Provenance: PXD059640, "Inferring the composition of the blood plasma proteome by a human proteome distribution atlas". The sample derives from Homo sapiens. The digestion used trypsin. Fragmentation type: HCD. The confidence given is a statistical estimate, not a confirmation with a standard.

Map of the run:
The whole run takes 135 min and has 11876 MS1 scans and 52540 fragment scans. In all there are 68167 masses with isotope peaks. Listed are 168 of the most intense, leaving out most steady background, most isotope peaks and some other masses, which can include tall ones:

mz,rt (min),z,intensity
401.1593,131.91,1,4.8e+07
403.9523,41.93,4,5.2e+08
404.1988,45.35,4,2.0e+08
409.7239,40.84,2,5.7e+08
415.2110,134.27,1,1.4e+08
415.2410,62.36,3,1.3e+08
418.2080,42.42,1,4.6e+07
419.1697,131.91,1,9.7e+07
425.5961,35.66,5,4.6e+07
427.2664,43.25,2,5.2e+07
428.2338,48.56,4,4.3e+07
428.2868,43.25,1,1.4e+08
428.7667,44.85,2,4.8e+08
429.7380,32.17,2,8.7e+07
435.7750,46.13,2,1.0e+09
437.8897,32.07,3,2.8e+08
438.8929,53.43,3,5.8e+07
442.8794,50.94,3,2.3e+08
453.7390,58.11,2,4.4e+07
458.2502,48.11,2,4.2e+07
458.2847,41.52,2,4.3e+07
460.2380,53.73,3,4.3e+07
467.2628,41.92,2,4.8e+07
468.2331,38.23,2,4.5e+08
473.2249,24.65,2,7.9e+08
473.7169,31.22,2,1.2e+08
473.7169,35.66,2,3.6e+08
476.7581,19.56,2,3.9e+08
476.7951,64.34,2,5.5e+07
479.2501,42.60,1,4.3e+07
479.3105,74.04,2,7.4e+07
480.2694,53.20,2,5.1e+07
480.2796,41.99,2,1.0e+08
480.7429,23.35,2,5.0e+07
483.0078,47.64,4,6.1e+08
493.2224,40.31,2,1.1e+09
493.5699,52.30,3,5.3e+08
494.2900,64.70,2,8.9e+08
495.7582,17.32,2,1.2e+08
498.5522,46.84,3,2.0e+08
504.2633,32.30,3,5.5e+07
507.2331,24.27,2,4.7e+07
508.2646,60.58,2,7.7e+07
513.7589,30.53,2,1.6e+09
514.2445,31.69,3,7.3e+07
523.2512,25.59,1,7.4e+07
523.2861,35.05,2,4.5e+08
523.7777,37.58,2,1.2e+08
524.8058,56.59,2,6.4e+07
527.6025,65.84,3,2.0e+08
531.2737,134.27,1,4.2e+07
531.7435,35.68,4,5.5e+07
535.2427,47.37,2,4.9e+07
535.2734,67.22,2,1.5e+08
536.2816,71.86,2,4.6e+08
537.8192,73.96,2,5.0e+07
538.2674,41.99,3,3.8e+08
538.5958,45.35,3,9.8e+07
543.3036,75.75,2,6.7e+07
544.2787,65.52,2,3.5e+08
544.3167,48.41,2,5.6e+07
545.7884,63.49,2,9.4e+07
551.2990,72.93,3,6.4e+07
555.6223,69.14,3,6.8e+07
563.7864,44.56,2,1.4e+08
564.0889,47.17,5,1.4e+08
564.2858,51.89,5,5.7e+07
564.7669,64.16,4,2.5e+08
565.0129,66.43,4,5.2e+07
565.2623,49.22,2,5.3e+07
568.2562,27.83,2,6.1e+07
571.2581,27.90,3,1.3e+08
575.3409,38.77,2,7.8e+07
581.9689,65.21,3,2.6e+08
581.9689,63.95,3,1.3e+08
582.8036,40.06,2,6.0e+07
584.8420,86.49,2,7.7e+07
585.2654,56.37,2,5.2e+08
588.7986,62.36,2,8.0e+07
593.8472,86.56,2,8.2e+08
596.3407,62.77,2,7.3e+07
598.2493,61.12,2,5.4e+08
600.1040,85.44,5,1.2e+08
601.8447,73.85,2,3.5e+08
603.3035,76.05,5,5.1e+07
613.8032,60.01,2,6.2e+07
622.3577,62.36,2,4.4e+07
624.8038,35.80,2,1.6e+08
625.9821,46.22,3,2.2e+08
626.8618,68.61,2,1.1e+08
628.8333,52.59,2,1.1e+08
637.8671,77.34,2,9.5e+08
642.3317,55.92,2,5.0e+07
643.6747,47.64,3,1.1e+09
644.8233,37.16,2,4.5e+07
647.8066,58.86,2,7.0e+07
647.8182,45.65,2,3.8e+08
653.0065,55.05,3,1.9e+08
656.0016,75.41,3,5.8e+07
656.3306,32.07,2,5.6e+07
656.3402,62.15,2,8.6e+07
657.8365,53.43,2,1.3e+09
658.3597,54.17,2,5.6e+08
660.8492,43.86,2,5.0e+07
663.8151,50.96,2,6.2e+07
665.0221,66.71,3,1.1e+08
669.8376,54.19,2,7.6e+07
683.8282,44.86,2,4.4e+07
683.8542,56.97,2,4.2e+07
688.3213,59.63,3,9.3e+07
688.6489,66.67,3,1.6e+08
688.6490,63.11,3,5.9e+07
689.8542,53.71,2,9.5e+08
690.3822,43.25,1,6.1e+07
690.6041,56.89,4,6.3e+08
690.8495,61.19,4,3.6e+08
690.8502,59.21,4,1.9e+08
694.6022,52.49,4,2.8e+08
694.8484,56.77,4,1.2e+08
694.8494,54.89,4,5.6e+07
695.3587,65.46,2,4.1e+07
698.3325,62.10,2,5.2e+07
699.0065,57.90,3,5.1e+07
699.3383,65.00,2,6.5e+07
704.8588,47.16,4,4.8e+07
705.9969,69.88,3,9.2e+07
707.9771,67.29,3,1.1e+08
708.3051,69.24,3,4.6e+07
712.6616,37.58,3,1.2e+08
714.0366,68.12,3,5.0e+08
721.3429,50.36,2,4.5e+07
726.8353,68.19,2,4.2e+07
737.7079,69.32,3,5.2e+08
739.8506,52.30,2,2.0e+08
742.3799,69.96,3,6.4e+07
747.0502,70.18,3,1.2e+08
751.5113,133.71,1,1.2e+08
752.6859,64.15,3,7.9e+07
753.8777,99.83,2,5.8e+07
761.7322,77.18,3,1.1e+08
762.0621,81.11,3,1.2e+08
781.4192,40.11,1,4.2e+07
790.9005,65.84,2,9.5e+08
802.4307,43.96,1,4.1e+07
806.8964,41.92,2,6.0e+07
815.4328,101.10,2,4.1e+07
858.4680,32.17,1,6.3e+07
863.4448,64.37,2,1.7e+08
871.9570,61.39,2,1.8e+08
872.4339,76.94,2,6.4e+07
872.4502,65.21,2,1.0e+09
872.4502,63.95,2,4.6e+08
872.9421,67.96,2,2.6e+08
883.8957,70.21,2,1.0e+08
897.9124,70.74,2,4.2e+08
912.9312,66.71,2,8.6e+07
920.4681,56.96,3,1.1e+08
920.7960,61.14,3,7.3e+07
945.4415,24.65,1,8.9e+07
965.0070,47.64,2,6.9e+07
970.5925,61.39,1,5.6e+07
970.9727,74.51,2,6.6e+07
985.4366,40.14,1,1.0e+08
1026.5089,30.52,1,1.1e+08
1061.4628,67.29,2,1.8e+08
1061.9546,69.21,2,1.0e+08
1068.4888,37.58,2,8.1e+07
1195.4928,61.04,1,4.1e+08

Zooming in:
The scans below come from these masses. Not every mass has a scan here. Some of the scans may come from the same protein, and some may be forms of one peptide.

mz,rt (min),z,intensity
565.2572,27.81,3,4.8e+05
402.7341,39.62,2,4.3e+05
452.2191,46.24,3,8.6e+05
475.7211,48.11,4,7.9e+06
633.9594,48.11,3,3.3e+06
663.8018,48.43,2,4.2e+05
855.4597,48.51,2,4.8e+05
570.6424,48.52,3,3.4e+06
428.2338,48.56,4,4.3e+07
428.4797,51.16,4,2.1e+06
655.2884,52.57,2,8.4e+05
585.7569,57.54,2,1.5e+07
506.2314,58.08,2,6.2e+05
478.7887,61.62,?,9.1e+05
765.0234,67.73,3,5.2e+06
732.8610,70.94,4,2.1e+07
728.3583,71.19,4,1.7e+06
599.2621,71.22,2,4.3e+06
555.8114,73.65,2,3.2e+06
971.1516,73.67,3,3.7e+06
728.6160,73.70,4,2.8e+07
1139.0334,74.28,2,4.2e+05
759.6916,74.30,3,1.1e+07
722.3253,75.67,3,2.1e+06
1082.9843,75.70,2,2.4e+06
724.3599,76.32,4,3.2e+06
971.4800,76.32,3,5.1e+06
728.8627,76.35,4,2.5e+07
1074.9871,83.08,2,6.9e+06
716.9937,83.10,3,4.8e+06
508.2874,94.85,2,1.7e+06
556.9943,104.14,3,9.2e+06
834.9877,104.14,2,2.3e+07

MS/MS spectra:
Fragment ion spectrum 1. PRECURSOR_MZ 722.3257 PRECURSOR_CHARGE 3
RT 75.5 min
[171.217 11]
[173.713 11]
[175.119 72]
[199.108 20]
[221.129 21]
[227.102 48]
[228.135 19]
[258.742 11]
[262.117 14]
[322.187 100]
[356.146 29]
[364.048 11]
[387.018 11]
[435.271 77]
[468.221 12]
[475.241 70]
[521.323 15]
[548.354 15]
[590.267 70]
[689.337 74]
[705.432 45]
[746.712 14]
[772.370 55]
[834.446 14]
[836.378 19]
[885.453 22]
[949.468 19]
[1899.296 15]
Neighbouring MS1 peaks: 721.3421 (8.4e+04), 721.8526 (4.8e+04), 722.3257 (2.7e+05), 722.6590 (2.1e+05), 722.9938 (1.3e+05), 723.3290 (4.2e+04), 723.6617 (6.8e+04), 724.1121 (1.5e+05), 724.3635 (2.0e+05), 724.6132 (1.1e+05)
Assignment: LNFNGEGEPEELM(+15.99)VDNWR - fairly confident
Ions assigned:
y1	175.119
y3	475.241
y4	590.267
y5	689.337
y6	836.378
y7	949.468
b2	228.135
y6-CH4SO	772.370
y7-CH4SO	885.453
internal EPE	356.146

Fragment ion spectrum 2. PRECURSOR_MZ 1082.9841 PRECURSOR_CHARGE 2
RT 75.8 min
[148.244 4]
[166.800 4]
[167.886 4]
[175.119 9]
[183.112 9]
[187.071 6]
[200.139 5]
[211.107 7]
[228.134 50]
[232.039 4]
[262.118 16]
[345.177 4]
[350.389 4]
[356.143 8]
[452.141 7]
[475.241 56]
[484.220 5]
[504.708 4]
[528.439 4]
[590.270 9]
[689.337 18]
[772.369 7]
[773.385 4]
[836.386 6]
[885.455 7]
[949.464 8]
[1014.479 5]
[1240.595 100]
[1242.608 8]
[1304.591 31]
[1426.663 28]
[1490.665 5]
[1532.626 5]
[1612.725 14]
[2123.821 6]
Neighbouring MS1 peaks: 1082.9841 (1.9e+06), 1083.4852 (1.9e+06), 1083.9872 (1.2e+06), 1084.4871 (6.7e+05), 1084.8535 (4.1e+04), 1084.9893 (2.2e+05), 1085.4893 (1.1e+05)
The same neutral mass as scan 1, in a different charge state and at about the same time. Recurring here: that scan's b2, y1, y3, y4, y5, y6 and y7.
Assignment: LNFNGEGEPEELM(+15.99)VDNWR - confident
Ions assigned:
y1	175.119
y3	475.241
y4	590.270
y5	689.337
y6	836.386
y7	949.464
y10	1304.591
y12	1490.665
b2	228.134
y6-CH4SO	772.369
y7-CH4SO	885.455
y10-CH4SO	1240.595
y12-CH4SO	1426.663
y14-CH4SO	1612.725
b2-NH3	211.107
a2	200.139
internal GE	187.071
internal NF	262.118
internal EPE	356.143

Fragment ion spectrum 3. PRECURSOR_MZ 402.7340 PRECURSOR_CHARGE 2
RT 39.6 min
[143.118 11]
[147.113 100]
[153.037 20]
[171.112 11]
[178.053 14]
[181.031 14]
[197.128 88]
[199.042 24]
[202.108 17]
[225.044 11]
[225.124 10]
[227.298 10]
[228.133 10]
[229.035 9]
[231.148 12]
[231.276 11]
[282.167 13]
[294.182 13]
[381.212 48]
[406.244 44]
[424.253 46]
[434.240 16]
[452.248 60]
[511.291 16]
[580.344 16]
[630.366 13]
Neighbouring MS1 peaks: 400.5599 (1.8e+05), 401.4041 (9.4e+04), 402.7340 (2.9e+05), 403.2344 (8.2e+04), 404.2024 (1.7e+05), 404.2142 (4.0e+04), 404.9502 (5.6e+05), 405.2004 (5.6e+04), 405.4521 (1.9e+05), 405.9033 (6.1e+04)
Assignment: (-17.03)-QIKASFK - confident
Ions assigned:
y1	147.113
y2	294.182
y3	381.212
y4	452.248
y5	580.344
b2	225.124
b4	424.253
b5	511.291
y4-H2O	434.240
y5-NH3^2	282.167
b4-H2O	406.244
a2	197.128

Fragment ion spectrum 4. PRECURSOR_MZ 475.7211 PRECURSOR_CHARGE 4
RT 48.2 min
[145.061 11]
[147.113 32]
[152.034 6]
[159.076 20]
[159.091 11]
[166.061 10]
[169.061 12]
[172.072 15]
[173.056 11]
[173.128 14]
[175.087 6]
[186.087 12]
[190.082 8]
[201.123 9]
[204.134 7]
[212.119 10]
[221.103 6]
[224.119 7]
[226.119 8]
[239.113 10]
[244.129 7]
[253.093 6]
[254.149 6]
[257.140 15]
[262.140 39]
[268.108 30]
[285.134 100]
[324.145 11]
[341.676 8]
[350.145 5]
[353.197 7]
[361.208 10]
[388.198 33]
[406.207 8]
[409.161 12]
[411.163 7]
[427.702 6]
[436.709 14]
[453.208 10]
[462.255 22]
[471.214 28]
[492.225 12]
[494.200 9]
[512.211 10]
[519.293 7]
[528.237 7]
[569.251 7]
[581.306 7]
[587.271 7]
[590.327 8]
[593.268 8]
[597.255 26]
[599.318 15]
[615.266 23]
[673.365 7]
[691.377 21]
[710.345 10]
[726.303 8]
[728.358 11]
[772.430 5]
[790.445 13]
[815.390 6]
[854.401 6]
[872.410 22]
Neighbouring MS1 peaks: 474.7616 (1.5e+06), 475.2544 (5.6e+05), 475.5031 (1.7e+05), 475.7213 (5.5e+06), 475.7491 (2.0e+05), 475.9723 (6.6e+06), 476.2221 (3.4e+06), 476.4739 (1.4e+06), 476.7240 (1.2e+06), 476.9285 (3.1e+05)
Assignment: FHWGSLDGQGSEHTVDK - confident
Ions assigned:
y1	147.113
y2	262.140
y3	361.208
y4	462.255
y5	599.318
y7	815.390
y8	872.410
y8^2	436.709
b2	285.134
b3	471.214
b4	528.237
b5	615.266
b6	728.358
y2-H2O	244.129
y5-H2O	581.306
y8-H2O	854.401
y8-H2O^2	427.702
y9-NH3^2	492.225
b5-H2O	597.255
b6-H2O	710.345
a2	257.140
a5	587.271
internal GS	145.061
internal DG	173.056
internal SL-CO	173.128
internal GQ	186.087
internal SL	201.123
internal HT-H2O	221.103
internal HT	239.113
internal HW	324.145
internal GSEH	411.163
internal HTVD	453.208
imm. W	159.091

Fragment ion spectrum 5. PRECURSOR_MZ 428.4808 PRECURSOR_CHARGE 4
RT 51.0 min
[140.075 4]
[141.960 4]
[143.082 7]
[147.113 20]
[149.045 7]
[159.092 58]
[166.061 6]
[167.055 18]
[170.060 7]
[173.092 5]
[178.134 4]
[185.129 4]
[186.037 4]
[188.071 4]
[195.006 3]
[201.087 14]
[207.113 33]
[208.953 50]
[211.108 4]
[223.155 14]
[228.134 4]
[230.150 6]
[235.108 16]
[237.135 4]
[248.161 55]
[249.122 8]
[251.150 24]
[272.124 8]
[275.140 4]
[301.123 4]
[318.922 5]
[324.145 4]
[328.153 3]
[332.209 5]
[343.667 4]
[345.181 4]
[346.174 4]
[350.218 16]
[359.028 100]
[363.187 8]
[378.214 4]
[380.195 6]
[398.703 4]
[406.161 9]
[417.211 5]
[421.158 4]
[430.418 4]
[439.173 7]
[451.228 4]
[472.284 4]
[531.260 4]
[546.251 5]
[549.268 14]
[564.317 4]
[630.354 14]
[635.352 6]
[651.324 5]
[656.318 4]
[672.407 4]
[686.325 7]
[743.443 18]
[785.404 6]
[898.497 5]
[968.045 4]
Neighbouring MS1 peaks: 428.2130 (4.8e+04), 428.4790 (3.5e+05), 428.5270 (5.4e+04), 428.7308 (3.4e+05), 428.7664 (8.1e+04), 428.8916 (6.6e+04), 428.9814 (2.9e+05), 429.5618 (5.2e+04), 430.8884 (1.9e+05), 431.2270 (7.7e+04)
Assignment: KYAAELHLVHWN(+0.98)TK - fairly confident
Ions assigned:
y1	147.113
y2	248.161
y3	363.187
y4	549.268
y4^2	275.140
y5	686.325
y5^2	343.667
y2-H2O	230.150
y3-H2O	345.181
y3-H2O^2	173.092
y4-H2O	531.260
b3-NH3	346.174
b4-NH3	417.211
b5-NH3	546.251
b7-NH3^2	398.703
internal AAE	272.124
internal HLV	350.218
internal ELH	380.195
internal HWN(+0.98)	439.173
internal AELH	451.228
imm. W	159.092

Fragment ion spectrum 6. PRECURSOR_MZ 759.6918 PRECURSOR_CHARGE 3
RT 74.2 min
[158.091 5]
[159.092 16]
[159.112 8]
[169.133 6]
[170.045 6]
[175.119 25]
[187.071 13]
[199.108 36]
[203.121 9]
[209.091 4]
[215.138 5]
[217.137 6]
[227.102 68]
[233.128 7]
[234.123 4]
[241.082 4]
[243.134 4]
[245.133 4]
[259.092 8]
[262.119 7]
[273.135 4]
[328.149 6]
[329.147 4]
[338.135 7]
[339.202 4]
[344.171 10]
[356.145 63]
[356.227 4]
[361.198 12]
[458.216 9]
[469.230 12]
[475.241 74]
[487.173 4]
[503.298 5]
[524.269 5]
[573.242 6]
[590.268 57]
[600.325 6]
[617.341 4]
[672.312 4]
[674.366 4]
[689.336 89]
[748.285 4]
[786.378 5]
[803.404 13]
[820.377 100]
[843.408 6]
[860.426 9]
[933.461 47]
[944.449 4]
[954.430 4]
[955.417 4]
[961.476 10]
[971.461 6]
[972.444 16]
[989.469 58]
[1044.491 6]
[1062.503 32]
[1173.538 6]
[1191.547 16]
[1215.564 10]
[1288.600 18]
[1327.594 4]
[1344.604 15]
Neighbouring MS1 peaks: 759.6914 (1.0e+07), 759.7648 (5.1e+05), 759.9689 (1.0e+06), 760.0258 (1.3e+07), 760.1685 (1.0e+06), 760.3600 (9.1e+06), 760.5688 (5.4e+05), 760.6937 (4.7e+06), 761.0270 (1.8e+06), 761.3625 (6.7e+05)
Against scan 1, the neutral mass is about 112.10 Da heavier. Recurring here: scan 1's y1, y3, y4 and y5.
Assignment: KLNFNGEGEPEELMVDNWR - confident
Ions assigned:
y1	175.119
y2	361.198
y3	475.241
y4	590.268
y5	689.336
y6	820.377
y7	933.461
y8	1062.503
y9	1191.547
y10	1288.600
b3	356.227
b4	503.298
b5	617.341
b6	674.366
b7	803.404
b8	860.426
b9	989.469
b11	1215.564
b12	1344.604
y1-NH3	158.091
y2-NH3	344.171
y3-NH3	458.216
y4-NH3	573.242
y5-NH3	672.312
y8-H2O	1044.491
y9-H2O	1173.538
b3-NH3	339.202
b7-NH3	786.378
b9-H2O	971.461
b9-NH3	972.444
a9	961.476
internal GE	187.071
internal EP-CO	199.108
internal EP-H2O	209.091
internal EL-CO	215.138
internal LM-CO	217.137
internal EP	227.102
internal NF-CO	234.123
internal EE-H2O	241.082
internal EL	243.134
internal LM	245.133
internal EE	259.092
internal NF	262.119
internal VDN	329.147
internal EPE-H2O	338.135
internal EPE	356.145
internal PEEL	469.230
imm. W	159.092

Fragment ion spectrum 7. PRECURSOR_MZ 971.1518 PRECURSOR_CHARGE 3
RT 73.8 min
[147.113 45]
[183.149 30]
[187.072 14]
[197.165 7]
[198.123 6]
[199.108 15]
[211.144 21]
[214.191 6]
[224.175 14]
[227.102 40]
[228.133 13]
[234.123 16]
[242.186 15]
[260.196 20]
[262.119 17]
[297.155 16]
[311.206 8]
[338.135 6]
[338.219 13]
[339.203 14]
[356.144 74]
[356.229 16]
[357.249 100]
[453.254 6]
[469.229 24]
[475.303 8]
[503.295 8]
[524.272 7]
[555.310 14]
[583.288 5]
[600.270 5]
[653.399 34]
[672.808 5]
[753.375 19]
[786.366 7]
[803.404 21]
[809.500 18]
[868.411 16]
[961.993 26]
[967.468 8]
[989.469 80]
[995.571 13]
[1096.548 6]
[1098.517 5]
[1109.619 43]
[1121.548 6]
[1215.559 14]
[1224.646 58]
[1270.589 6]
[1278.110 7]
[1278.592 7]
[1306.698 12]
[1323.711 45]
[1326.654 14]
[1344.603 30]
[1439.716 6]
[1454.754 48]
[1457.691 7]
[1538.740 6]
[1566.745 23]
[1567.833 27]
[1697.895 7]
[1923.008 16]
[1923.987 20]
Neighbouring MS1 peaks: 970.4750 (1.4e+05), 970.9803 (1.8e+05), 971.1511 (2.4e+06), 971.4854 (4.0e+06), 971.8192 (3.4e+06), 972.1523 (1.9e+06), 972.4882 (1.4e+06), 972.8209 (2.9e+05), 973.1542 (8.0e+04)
Compared with scan 6, the neutral mass is about 634.38 Da heavier. Shared peaks include that scan's b3, b4, b7, b9, b11 and b12. Shifted by that mass: that scan's y1 to 809.500 (y7 here), y2 to 995.571 (y8 here), y3 to 1109.619 (y9 here), y4 to 1224.646 (y10 here), y5 to 1323.711 (y11 here).
Assignment: KLNFNGEGEPEELMVDNWRPAQPLK - confident
Ions assigned:
y1	147.113
y2	260.196
y3	357.249
y6	653.399
y7	809.500
y8	995.571
y9	1109.619
y9^2	555.310
y10	1224.646
y11	1323.711
y12	1454.754
y13	1567.833
y16^2	961.993
b2	242.186
b3	356.229
b4	503.295
b7	803.404
b9	989.469
b11	1215.559
b12	1344.603
b12^2	672.808
b13	1457.691
b22^2	1278.110
y11-NH3	1306.698
b2-H2O	224.175
b3-H2O	338.219
b3-NH3	339.203
a2	214.191
a4	475.303
internal PL-CO	183.149
internal GE	187.072
internal EP-CO	199.108
internal PL	211.144
internal EP	227.102
internal LN	228.133
internal NF-CO	234.123
internal NF	262.119
internal PAQ	297.155
internal EPE-H2O	338.135
internal EPE	356.144
internal RPAQ	453.254
internal PEEL	469.229
internal PEELM	600.270

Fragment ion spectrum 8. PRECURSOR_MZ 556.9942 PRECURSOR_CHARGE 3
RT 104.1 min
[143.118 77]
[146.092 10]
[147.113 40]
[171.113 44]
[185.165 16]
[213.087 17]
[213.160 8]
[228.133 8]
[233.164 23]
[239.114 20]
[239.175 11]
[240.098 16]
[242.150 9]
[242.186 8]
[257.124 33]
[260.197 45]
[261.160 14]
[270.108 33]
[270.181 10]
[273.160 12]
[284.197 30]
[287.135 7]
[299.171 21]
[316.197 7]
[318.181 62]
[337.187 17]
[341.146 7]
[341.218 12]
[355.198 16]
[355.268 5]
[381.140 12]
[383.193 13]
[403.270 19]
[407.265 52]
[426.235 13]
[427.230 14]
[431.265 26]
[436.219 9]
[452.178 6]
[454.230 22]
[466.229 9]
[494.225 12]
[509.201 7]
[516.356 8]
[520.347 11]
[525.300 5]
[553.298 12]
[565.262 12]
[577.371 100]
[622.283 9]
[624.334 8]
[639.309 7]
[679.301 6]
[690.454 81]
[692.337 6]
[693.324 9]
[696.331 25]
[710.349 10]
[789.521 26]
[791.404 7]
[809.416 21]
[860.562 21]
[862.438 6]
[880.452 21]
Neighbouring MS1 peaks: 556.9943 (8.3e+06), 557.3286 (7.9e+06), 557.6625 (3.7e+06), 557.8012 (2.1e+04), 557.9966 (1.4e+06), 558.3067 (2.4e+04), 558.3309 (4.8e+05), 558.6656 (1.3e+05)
Assignment: AVQQPDGLAVLGIFLK - confident
Ions assigned:
y1	147.113
y2	260.197
y3	407.265
y4	520.347
y5	577.371
y6	690.454
y7	789.521
y8	860.562
b2	171.113
b3	299.171
b4	427.230
b6	639.309
b7	696.331
b8	809.416
b9	880.452
y2-H2O	242.186
b6-NH3	622.283
b7-NH3	679.301
b8-H2O	791.404
b9-H2O	862.438
a2	143.118
internal VL-CO	185.165
internal PD	213.087
internal VL	213.160
internal VQ	228.133
internal IF-CO	233.164
internal GLA	242.150
internal QQ	257.124
internal IF	261.160
internal PDG	270.108
internal VLG	270.181
internal LAV	284.197
internal GIF	318.181
internal QPD	341.146
internal GLAV	341.218
internal PDGL	383.193
internal LGIF	431.265
internal PDGLA	454.230
internal PDGLAV	553.298

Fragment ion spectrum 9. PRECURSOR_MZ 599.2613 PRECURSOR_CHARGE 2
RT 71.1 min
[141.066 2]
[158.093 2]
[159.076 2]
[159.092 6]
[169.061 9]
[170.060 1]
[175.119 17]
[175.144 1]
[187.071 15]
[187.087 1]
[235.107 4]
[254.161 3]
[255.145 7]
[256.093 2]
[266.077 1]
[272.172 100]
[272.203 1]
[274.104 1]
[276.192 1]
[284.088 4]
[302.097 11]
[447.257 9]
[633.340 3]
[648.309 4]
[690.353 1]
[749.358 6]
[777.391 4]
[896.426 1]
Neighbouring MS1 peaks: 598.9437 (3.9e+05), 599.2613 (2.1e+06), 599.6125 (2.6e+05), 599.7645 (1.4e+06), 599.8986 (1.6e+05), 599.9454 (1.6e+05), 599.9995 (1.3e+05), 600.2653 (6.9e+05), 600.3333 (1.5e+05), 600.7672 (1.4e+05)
Assignment: (+27.99)-SADFTNFDPR - leaning; else S(+27.99)ADFTNFDPR - doubtful
Ions assigned for the first candidate:
y1	175.119
y2	272.172
y5	648.309
y6	749.358
y7	896.426
b2	187.071
b3	302.097
y1-NH3	158.093
y2-H2O	254.161
y2-NH3	255.145
b2-H2O	169.061
b3-H2O	284.088
a2	159.076
a3	274.104

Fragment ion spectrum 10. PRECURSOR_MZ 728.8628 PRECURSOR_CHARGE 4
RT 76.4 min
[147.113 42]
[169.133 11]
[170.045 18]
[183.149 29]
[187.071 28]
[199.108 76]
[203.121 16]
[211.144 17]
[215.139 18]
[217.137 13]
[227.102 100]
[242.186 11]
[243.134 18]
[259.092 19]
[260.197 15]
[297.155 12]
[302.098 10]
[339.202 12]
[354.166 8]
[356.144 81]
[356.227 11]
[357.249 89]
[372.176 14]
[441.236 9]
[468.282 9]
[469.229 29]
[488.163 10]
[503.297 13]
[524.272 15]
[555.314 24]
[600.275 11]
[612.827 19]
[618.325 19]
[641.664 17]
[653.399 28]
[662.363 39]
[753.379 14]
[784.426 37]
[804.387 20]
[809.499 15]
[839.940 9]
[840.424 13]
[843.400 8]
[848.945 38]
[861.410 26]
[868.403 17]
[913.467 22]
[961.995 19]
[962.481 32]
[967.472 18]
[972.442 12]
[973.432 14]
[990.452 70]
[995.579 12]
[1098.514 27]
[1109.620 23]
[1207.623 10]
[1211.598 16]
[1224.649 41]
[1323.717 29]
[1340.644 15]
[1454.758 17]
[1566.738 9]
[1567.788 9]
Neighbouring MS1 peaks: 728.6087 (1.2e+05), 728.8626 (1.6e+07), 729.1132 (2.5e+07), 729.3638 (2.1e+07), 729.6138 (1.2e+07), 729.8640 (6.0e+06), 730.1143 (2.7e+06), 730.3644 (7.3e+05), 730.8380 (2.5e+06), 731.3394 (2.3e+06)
Compared with scan 7, this peptide measures about 0.99 Da heavier. Shared peaks include that scan's y7, y8, y9, y9^2, y10, y11, y12 and y16^2. Shifted by that mass: that scan's b7 to 804.387, b9 to 990.452.
Assignment: KLNFN(+0.98)GEGEPEELMVDNWRPAQPLK - confident
Ions assigned:
y1	147.113
y2	260.197
y3	357.249
y6	653.399
y7	809.499
y8	995.579
y9	1109.620
y9^2	555.314
y10	1224.649
y10^2	612.827
y11	1323.717
y11^2	662.363
y12	1454.758
y13^2	784.426
y14^2	848.945
y15^2	913.467
y16^2	961.995
y16^3	641.664
b2	242.186
b3	356.227
b4	503.297
b5	618.325
b7	804.387
b8	861.410
b9	990.452
y4-NH3	468.282
y10-NH3	1207.623
y14-H2O^2	839.940
y14-NH3^2	840.424
b3-NH3	339.202
b8-H2O	843.400
b9-H2O	972.442
b9-NH3	973.432
internal PL-CO	183.149
internal GE	187.071
internal EP-CO	199.108
internal PL	211.144
internal EL-CO	215.139
internal EP	227.102
internal EL	243.134
internal EE	259.092
internal PAQ	297.155
internal N(+0.98)GE	302.098
internal EEL-H2O	354.166
internal EPE	356.144
internal EEL	372.176
internal PEEL	469.229

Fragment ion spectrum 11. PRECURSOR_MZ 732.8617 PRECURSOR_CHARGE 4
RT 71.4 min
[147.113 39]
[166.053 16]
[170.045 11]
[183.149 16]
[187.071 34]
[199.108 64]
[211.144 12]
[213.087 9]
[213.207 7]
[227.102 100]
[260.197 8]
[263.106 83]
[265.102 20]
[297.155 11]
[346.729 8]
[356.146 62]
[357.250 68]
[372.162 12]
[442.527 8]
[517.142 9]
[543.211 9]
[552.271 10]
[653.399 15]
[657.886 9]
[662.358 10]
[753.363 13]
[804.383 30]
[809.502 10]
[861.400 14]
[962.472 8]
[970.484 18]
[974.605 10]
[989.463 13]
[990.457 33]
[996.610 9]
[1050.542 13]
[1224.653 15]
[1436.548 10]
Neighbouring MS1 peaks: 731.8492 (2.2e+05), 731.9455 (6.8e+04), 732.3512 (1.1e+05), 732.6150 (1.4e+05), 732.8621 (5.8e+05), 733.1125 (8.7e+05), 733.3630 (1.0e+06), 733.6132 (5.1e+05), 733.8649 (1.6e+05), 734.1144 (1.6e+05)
Against scan 10, this peptide measures about 16.00 Da heavier. Shared peaks include that scan's b9, y1, y2, y3, y6, y7, y10 and y11^2.
Assignment: KLNFN(+0.98)GEGEPEELM(+15.99)VDNWRPAQPLK - leaning; else KLN(+0.98)FNGEGEPEELM(+15.99)VDNWRPAQPLK - doubtful
Ions assigned for the first candidate:
y1	147.113
y2	260.197
y3	357.250
y6	653.399
y7	809.502
y10	1224.653
y11^2	662.358
b7	804.383
b8	861.400
b9	990.457
internal PAQ	297.155
internal EPE	356.146

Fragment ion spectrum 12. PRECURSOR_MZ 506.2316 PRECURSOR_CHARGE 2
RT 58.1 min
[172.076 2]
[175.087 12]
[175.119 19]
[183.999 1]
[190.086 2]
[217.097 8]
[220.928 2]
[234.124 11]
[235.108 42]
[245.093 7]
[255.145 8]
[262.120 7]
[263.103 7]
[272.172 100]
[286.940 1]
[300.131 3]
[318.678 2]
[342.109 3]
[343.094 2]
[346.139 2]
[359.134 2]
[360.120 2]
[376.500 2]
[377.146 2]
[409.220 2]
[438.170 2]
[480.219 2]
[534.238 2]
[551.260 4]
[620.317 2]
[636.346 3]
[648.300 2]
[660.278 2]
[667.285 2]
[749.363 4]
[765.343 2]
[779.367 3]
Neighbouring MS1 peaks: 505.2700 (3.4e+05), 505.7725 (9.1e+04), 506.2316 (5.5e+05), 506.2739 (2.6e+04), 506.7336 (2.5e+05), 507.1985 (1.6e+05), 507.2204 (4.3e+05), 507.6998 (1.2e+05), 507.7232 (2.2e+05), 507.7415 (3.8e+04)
Assignment: DFTNFDPR - fairly confident
Ions assigned:
y1	175.119
y2	272.172
y6	749.363
b2	263.103
y2-NH3	255.145
b2-H2O	245.093
b3-H2O	346.139
a2	235.108
internal NF-CO	234.124
internal NF	262.120
internal NFD	377.146

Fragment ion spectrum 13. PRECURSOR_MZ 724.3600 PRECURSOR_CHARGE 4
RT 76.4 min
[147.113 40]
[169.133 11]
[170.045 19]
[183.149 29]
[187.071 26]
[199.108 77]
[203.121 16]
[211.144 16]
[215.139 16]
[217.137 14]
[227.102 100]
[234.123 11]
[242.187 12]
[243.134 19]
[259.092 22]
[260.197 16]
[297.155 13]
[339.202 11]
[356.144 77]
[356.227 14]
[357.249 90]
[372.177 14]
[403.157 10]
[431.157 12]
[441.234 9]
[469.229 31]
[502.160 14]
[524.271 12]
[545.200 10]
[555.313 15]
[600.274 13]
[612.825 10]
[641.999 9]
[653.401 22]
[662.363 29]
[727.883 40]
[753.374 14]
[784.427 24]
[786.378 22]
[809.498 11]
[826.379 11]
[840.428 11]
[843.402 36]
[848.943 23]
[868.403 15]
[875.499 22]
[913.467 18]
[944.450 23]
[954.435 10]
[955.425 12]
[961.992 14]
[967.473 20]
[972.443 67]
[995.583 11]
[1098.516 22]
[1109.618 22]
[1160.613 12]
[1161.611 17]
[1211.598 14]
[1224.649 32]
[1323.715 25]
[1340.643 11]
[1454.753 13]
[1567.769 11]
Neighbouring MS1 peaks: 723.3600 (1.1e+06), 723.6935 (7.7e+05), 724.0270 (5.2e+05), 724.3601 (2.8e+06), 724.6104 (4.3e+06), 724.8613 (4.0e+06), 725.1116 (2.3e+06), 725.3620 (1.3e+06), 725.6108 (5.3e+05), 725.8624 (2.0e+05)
Against scan 7, the neutral mass is about 17.02 Da lighter. Shared peaks include scan 7's y7, y8, y9, y9^2, y10, y11, y12 and y16^2. Shifted by that mass: that scan's b7 to 786.378, b9 to 972.443.
Assignment: KLNFN(-17.03)GEGEPEELMVDNWRPAQPLK - tentative; else KLN(-17.03)FNGEGEPEELMVDNWRPAQPLK - doubtful
Ions assigned for the first candidate:
y1	147.113
y2	260.197
y3	357.249
y6	653.401
y7	809.498
y8	995.583
y9	1109.618
y9^2	555.313
y10	1224.649
y10^2	612.825
y11	1323.715
y11^2	662.363
y12	1454.753
y12^2	727.883
y13^2	784.427
y14^2	848.943
y15^2	913.467
y16^2	961.992
b2	242.187
b3	356.227
b7	786.378
b8	843.402
b9	972.443
y14-NH3^2	840.428
b3-NH3	339.202
b8-NH3	826.379
b9-H2O	954.435
b9-NH3	955.425
a9	944.450
internal PL-CO	183.149
internal GE	187.071
internal EP-CO	199.108
internal PL	211.144
internal EL-CO	215.139
internal EP	227.102
internal EL	243.134
internal EE	259.092
internal PAQ	297.155
internal EPE	356.144
internal EEL	372.177
internal FN(-17.03)GE	431.157
internal PEEL	469.229
internal PEELM	600.274

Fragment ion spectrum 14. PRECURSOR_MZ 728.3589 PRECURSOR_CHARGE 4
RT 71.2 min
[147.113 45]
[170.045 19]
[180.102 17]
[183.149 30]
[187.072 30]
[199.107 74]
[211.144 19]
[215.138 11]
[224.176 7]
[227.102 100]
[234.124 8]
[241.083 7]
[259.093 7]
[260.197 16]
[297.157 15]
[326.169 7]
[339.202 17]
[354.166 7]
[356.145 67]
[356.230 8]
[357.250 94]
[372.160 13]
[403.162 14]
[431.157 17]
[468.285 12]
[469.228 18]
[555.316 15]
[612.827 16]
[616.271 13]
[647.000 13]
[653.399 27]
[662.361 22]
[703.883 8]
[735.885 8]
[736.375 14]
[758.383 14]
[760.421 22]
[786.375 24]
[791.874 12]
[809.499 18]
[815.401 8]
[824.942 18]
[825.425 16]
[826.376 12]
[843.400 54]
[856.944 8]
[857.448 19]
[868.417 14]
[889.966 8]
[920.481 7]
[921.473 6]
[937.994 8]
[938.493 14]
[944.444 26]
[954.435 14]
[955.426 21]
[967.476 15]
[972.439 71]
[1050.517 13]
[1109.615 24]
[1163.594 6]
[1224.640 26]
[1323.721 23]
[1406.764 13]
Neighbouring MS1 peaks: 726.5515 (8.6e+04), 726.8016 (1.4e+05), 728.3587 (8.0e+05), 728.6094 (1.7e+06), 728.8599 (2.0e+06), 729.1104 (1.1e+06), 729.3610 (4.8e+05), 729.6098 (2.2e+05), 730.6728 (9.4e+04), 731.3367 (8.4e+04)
Compared with scan 7, this peptide measures about 1.03 Da lighter. Shared peaks include that scan's y2, y3, y6, y7, y9, y9^2, y10 and y11.
Assignment: KLNFN(-17.03)GEGEPEELM(+15.99)VDNWRPAQPLK - tentative; else KLN(-17.03)FNGEGEPEELM(+15.99)VDNWRPAQPLK - doubtful
Ions assigned for the first candidate:
y1	147.113
y2	260.197
y3	357.250
y6	653.399
y7	809.499
y9	1109.615
y9^2	555.316
y10	1224.640
y10^2	612.827
y11	1323.721
y11^2	662.361
y12^2	735.885
y14^2	856.944
y15^2	921.473
y16^3	647.000
b3	356.230
b7	786.375
b8	843.400
b9	972.439
y4-NH3	468.285
y12-CH4SO^2	703.883
y14-CH4SO^2	824.942
b2-H2O	224.176
b3-NH3	339.202
b8-NH3	826.376
b9-H2O	954.435
b9-NH3	955.426
a7	758.383
a8	815.401
a9	944.444
internal PL-CO	183.149
internal GE	187.072
internal EP-CO	199.107
internal PL	211.144
internal EP	227.102
internal EE-H2O	241.083
internal EE	259.093
internal PAQ	297.157
internal EPE	356.145
internal FN(-17.03)GE	431.157
internal PEEL	469.228

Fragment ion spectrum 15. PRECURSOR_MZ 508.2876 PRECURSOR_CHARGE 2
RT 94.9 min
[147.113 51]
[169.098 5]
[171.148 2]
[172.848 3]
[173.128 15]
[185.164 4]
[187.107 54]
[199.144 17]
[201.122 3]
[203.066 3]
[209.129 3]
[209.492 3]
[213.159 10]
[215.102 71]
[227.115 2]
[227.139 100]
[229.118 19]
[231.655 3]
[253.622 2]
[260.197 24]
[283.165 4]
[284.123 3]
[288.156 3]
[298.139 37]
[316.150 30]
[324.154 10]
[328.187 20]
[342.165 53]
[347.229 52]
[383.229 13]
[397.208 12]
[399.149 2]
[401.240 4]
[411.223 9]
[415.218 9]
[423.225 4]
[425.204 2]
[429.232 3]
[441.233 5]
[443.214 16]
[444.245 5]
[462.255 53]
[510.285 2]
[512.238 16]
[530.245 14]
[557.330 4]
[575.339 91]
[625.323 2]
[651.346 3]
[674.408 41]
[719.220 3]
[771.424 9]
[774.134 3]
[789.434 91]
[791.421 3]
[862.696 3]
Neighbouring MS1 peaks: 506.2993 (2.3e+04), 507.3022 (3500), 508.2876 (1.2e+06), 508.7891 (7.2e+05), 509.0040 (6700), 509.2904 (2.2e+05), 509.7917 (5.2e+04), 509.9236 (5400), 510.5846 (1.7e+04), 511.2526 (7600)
Assignment: (+27.99)-VVDVLDSIK - leaning
Ions assigned:
y1	147.113
y2	260.197
y3	347.229
y4	462.255
y5	575.339
y6	674.408
y7	789.434
b2	227.139
b3	342.165
b4	441.233
y4-H2O	444.245
y5-H2O	557.330
y7-H2O	771.424
b2-H2O	209.129
b3-H2O	324.154
b4-H2O	423.225
a2	199.144
internal SI-CO	173.128
internal VL-CO	185.164
internal VD-CO	187.107
internal SI	201.122
internal DS	203.066
internal VL	213.159
internal VD	215.102
internal LD	229.118
internal LDS-H2O	298.139
internal LDS	316.150
internal DVL	328.187
internal VLDS	415.218
internal LDSI	429.232
internal DVLD	443.214

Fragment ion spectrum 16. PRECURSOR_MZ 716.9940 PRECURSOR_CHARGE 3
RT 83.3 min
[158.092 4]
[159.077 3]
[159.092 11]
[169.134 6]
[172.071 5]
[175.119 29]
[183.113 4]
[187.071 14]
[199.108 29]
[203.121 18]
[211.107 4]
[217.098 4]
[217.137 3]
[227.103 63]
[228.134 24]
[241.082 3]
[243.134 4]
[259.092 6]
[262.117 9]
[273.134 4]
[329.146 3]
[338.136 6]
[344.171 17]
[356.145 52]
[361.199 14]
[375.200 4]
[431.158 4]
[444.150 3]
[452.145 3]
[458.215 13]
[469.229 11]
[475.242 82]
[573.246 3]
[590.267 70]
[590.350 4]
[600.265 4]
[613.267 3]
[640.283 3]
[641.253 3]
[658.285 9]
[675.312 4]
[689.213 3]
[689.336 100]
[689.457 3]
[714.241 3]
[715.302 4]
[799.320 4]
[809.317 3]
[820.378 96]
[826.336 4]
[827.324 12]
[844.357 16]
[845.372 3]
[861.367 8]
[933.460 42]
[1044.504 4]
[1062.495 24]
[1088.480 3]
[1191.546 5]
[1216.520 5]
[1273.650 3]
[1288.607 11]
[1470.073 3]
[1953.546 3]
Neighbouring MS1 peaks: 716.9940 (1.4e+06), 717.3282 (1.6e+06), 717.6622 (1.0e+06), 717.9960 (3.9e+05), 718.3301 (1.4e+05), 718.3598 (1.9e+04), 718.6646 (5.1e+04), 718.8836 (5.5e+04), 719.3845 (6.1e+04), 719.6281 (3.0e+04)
Against scan 2, this peptide measures about 15.99 Da lighter. Shared peaks include that scan's b2, y1, y3, y4 and y5. Shifted by that mass: scan 2's y6 to 820.378, y7 to 933.460, y10 to 1288.607.
Assignment: LNFNGEGEPEELMVDNWR - confident
Ions assigned:
y1	175.119
y2	361.199
y3	475.242
y4	590.267
y5	689.336
y6	820.378
y7	933.460
y8	1062.495
y9	1191.546
y10	1288.607
b2	228.134
b3	375.200
b6	675.312
b8	861.367
b11	1216.520
y1-NH3	158.092
y2-NH3	344.171
y3-NH3	458.215
y4-NH3	573.246
y8-H2O	1044.504
b2-NH3	211.107
b6-NH3	658.285
b7-NH3	715.302
b8-NH3	844.357
internal GE-CO	159.077
internal NG	172.071
internal GE	187.071
internal EP-CO	199.108
internal EP	227.103
internal EE-H2O	241.082
internal EL	243.134
internal EE	259.092
internal NF	262.117
internal VDN	329.146
internal EPE-H2O	338.136
internal EPE	356.145
internal PEEL	469.229
imm. W	159.092

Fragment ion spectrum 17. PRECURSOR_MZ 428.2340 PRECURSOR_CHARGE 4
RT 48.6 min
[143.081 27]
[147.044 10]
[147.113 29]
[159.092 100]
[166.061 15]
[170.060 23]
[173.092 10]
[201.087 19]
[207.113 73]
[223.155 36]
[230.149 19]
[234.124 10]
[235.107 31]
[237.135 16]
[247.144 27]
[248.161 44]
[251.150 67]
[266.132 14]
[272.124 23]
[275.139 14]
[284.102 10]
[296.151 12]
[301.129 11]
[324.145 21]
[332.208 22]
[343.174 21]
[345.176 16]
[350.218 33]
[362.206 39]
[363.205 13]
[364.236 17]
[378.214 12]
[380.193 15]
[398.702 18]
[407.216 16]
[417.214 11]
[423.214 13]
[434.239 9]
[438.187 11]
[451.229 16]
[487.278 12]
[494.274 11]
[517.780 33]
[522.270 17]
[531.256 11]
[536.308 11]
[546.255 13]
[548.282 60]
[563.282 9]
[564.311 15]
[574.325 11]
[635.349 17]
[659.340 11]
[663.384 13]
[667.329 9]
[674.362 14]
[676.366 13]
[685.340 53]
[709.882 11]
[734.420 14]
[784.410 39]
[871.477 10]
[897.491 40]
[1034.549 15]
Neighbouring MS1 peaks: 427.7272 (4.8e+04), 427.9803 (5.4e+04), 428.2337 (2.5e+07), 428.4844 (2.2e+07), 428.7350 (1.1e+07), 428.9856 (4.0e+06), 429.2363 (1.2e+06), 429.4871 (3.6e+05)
Against scan 5, this peptide measures about 0.99 Da lighter. Recurring here: scan 5's y1 and y2. Shifted by that mass, divided by the ion's charge: that scan's y3 to 362.206, y4 to 548.282, y5 to 685.340, y5^2 to 343.174.
Assignment: KYAAELHLVHWNTK - confident
Ions assigned:
y1	147.113
y2	248.161
y3	362.206
y4	548.282
y5	685.340
y5^2	343.174
y6	784.410
y7	897.491
y8	1034.549
y8^2	517.780
y9^2	574.325
y11^2	674.362
y12^2	709.882
b3	363.205
b4	434.239
b5	563.282
b6	676.366
b7^2	407.216
y2-H2O	230.149
y3-NH3	345.176
y3-NH3^2	173.092
y4-NH3	531.256
y4-NH3^2	266.132
y5-H2O	667.329
b2-NH3	275.139
b4-NH3	417.214
b5-NH3	546.255
b6-NH3	659.340
b7-NH3^2	398.702
internal AA	143.081
internal AE	201.087
internal YA-CO	207.113
internal LH-CO	223.155
internal YA	235.107
internal VH	237.135
internal LH	251.150
internal AAE	272.124
internal HW-CO	296.151
internal WN	301.129
internal HW	324.145
internal HLV	350.218
internal LHL	364.236
internal ELH	380.193
internal VHW	423.214
internal HWN	438.187
internal AELH	451.229
internal HLVH	487.278
imm. W	159.092

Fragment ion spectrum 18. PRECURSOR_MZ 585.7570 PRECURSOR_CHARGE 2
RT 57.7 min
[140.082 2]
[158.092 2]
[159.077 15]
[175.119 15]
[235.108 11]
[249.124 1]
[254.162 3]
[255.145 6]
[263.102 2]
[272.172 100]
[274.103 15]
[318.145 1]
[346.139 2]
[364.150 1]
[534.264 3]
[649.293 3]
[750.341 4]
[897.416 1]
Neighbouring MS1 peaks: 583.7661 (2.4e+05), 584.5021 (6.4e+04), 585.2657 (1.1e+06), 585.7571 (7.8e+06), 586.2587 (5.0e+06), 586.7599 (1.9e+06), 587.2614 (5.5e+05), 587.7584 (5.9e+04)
Assignment: SADFTN(+0.98)FDPR - confident
Ions assigned:
y1	175.119
y2	272.172
y4	534.264
y5	649.293
y6	750.341
y7	897.416
b2	159.077
b3	274.103
y1-NH3	158.092
y2-H2O	254.162
y2-NH3	255.145
internal DF-CO	235.108
internal FT	249.124
internal DF	263.102
internal DFT-H2O	346.139
internal DFT	364.150

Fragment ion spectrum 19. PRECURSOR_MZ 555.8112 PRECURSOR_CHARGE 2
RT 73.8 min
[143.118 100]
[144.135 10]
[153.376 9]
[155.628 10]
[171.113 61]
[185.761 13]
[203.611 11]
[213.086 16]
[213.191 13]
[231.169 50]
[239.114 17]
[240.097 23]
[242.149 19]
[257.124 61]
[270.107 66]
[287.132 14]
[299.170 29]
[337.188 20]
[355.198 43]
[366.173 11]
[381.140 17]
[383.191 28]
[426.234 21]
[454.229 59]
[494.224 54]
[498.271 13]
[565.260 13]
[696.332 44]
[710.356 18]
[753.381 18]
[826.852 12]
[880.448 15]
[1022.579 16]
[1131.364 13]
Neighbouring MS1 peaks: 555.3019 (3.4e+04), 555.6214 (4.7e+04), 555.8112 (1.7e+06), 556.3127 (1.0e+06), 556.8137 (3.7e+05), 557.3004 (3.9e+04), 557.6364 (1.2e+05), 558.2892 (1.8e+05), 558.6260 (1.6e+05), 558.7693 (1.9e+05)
Compared with scan 8, this peptide measures about 558.35 Da lighter. Shared peaks include that scan's b2, b3, b7 and b9. Shifted by that mass: that scan's y7 to 231.169 (y2 here).
Assignment: AVQQPDGLAVL - tentative
Ions assigned:
y2	231.169
b2	171.113
b3	299.170
b7	696.332
b9	880.448
a2	143.118
internal GLA	242.149
internal PDG	270.107
internal PDGL	383.191
internal PDGLA	454.229

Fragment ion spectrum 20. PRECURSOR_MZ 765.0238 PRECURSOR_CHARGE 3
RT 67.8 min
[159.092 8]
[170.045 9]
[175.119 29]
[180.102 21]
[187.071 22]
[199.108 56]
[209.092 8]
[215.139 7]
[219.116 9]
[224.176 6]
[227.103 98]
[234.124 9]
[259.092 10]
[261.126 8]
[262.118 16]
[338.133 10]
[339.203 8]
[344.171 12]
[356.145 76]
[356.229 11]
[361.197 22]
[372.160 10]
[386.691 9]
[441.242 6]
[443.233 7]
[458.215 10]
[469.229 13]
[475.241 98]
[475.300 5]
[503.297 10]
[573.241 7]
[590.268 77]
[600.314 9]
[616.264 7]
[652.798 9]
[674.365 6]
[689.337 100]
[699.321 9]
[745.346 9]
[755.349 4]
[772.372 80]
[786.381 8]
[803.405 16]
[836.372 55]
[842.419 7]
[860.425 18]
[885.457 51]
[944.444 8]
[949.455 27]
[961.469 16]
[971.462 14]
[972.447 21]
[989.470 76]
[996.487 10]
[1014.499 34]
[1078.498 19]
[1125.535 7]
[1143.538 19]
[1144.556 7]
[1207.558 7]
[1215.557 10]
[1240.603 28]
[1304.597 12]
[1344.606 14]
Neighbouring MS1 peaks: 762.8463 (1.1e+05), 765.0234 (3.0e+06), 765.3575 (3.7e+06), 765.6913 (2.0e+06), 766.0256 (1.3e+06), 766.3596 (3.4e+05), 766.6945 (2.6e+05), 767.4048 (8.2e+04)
Relative to scan 6, this peptide measures about 16.00 Da heavier. Recurring here: that scan's b9, b11, b12, y1, y2, y3, y4 and y5. Shifted by that mass: that scan's y6 to 836.372, y7 to 949.455, y8 to 1078.498, y10 to 1304.597.
Assignment: KLNFNGEGEPEELM(+15.99)VDNWR - confident
Ions assigned:
y1	175.119
y2	361.197
y3	475.241
y4	590.268
y5	689.337
y6	836.372
y7	949.455
y8	1078.498
y10	1304.597
y10^2	652.798
b3	356.229
b4	503.297
b6	674.365
b7	803.405
b8	860.425
b9	989.470
b11	1215.557
b12	1344.606
y2-NH3	344.171
y3-NH3	458.215
y4-NH3	573.241
y6-CH4SO	772.372
y7-CH4SO	885.457
y8-CH4SO	1014.499
y9-CH4SO	1143.538
y10-CH4SO	1240.603
b2-H2O	224.176
b3-NH3	339.203
b5-NH3	600.314
b7-NH3	786.381
b8-H2O	842.419
b9-H2O	971.462
b9-NH3	972.447
a4	475.300
a9	961.469
internal GE	187.071
internal EP-CO	199.108
internal EP-H2O	209.092
internal EP	227.103
internal NF-CO	234.124
internal EE	259.092
internal LM(+15.99)	261.126
internal NF	262.118
internal EPE-H2O	338.133
internal EPE	356.145
internal PEEL	469.229
internal PEELM(+15.99)	616.264
imm. W	159.092

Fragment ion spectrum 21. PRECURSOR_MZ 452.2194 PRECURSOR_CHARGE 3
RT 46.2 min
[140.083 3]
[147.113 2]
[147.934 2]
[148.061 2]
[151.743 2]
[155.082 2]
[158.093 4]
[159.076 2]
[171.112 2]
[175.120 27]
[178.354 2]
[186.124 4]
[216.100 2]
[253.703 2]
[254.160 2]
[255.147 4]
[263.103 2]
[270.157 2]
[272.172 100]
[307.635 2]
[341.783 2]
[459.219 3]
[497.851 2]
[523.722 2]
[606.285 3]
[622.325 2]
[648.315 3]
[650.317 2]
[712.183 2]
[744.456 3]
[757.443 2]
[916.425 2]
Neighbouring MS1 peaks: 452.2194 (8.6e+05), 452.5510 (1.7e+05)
Against scan 12, the neutral mass is about 343.19 Da heavier. Recurring here: scan 12's y1 and y2. Shifted by that mass: scan 12's b2 to 606.285 (b6 here).
Assignment: GKSADFTNFDPR - confident
Ions assigned:
y1	175.120
y2	272.172
y5	648.315
b2	186.124
b5	459.219
b6	606.285
y1-NH3	158.093
y2-H2O	254.160
b3-H2O	255.147
internal SA	159.076
internal TN	216.100
internal DF	263.103

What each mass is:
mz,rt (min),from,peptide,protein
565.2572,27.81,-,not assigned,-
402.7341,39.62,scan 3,(-17.03)-QIKASFK,CA2
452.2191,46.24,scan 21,GKSADFTNFDPR,CA2
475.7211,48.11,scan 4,FHWGSLDGQGSEHTVDK,CA2
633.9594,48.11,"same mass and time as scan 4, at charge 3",FHWGSLDGQGSEHTVDK,CA2
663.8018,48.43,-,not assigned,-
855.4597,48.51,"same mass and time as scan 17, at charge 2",KYAAELHLVHWNTK,CA2
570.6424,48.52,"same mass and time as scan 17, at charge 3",KYAAELHLVHWNTK,CA2
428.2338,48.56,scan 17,KYAAELHLVHWNTK,CA2
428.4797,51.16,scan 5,KYAAELHLVHWN(+0.98)TK,CA2
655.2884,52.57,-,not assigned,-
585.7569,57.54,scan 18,SADFTN(+0.98)FDPR,CA2
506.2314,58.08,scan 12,DFTNFDPR,CA2
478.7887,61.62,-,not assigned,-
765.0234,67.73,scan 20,KLNFNGEGEPEELM(+15.99)VDNWR,CA2
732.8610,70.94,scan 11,KLNFN(+0.98)GEGEPEELM(+15.99)VDNWRPAQPLK (site uncertain),CA2
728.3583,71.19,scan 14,KLNFN(-17.03)GEGEPEELM(+15.99)VDNWRPAQPLK (uncertain),"CA2, if the peptide is right"
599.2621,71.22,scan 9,(+27.99)-SADFTNFDPR (site uncertain),CA2
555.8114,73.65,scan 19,AVQQPDGLAVL (uncertain),"CA2, if the peptide is right"
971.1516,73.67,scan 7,KLNFNGEGEPEELMVDNWRPAQPLK,CA2
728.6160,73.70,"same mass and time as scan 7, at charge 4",KLNFNGEGEPEELMVDNWRPAQPLK,CA2
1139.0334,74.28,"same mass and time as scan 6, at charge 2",KLNFNGEGEPEELMVDNWR,CA2
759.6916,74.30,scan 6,KLNFNGEGEPEELMVDNWR,CA2
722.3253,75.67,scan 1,LNFNGEGEPEELM(+15.99)VDNWR,CA2
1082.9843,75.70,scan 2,LNFNGEGEPEELM(+15.99)VDNWR,CA2
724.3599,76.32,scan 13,KLNFN(-17.03)GEGEPEELMVDNWRPAQPLK (uncertain),"CA2, if the peptide is right"
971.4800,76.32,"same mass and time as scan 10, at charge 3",KLNFN(+0.98)GEGEPEELMVDNWRPAQPLK,CA2
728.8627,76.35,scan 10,KLNFN(+0.98)GEGEPEELMVDNWRPAQPLK,CA2
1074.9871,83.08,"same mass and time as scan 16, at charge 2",LNFNGEGEPEELMVDNWR,CA2
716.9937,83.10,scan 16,LNFNGEGEPEELMVDNWR,CA2
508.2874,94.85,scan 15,(+27.99)-VVDVLDSIK (uncertain),"CA2, if the peptide is right"
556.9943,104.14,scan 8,AVQQPDGLAVLGIFLK,CA2
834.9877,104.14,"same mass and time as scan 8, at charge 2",AVQQPDGLAVLGIFLK,CA2

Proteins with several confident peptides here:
- Scans 1, 2, 3, 4, 5, 6, 7, 8, 9, 10, 11, 12, 16, 17, 18, 20 and 21: 10 peptides of Carbonic anhydrase 2 (CA2, P00918). These scans cover residues 95-111, 113-126, 133-148, 170-181, 227-251 and 254-260 of its 260 residues. Scans 13, 14, 15 and 19 may belong here too.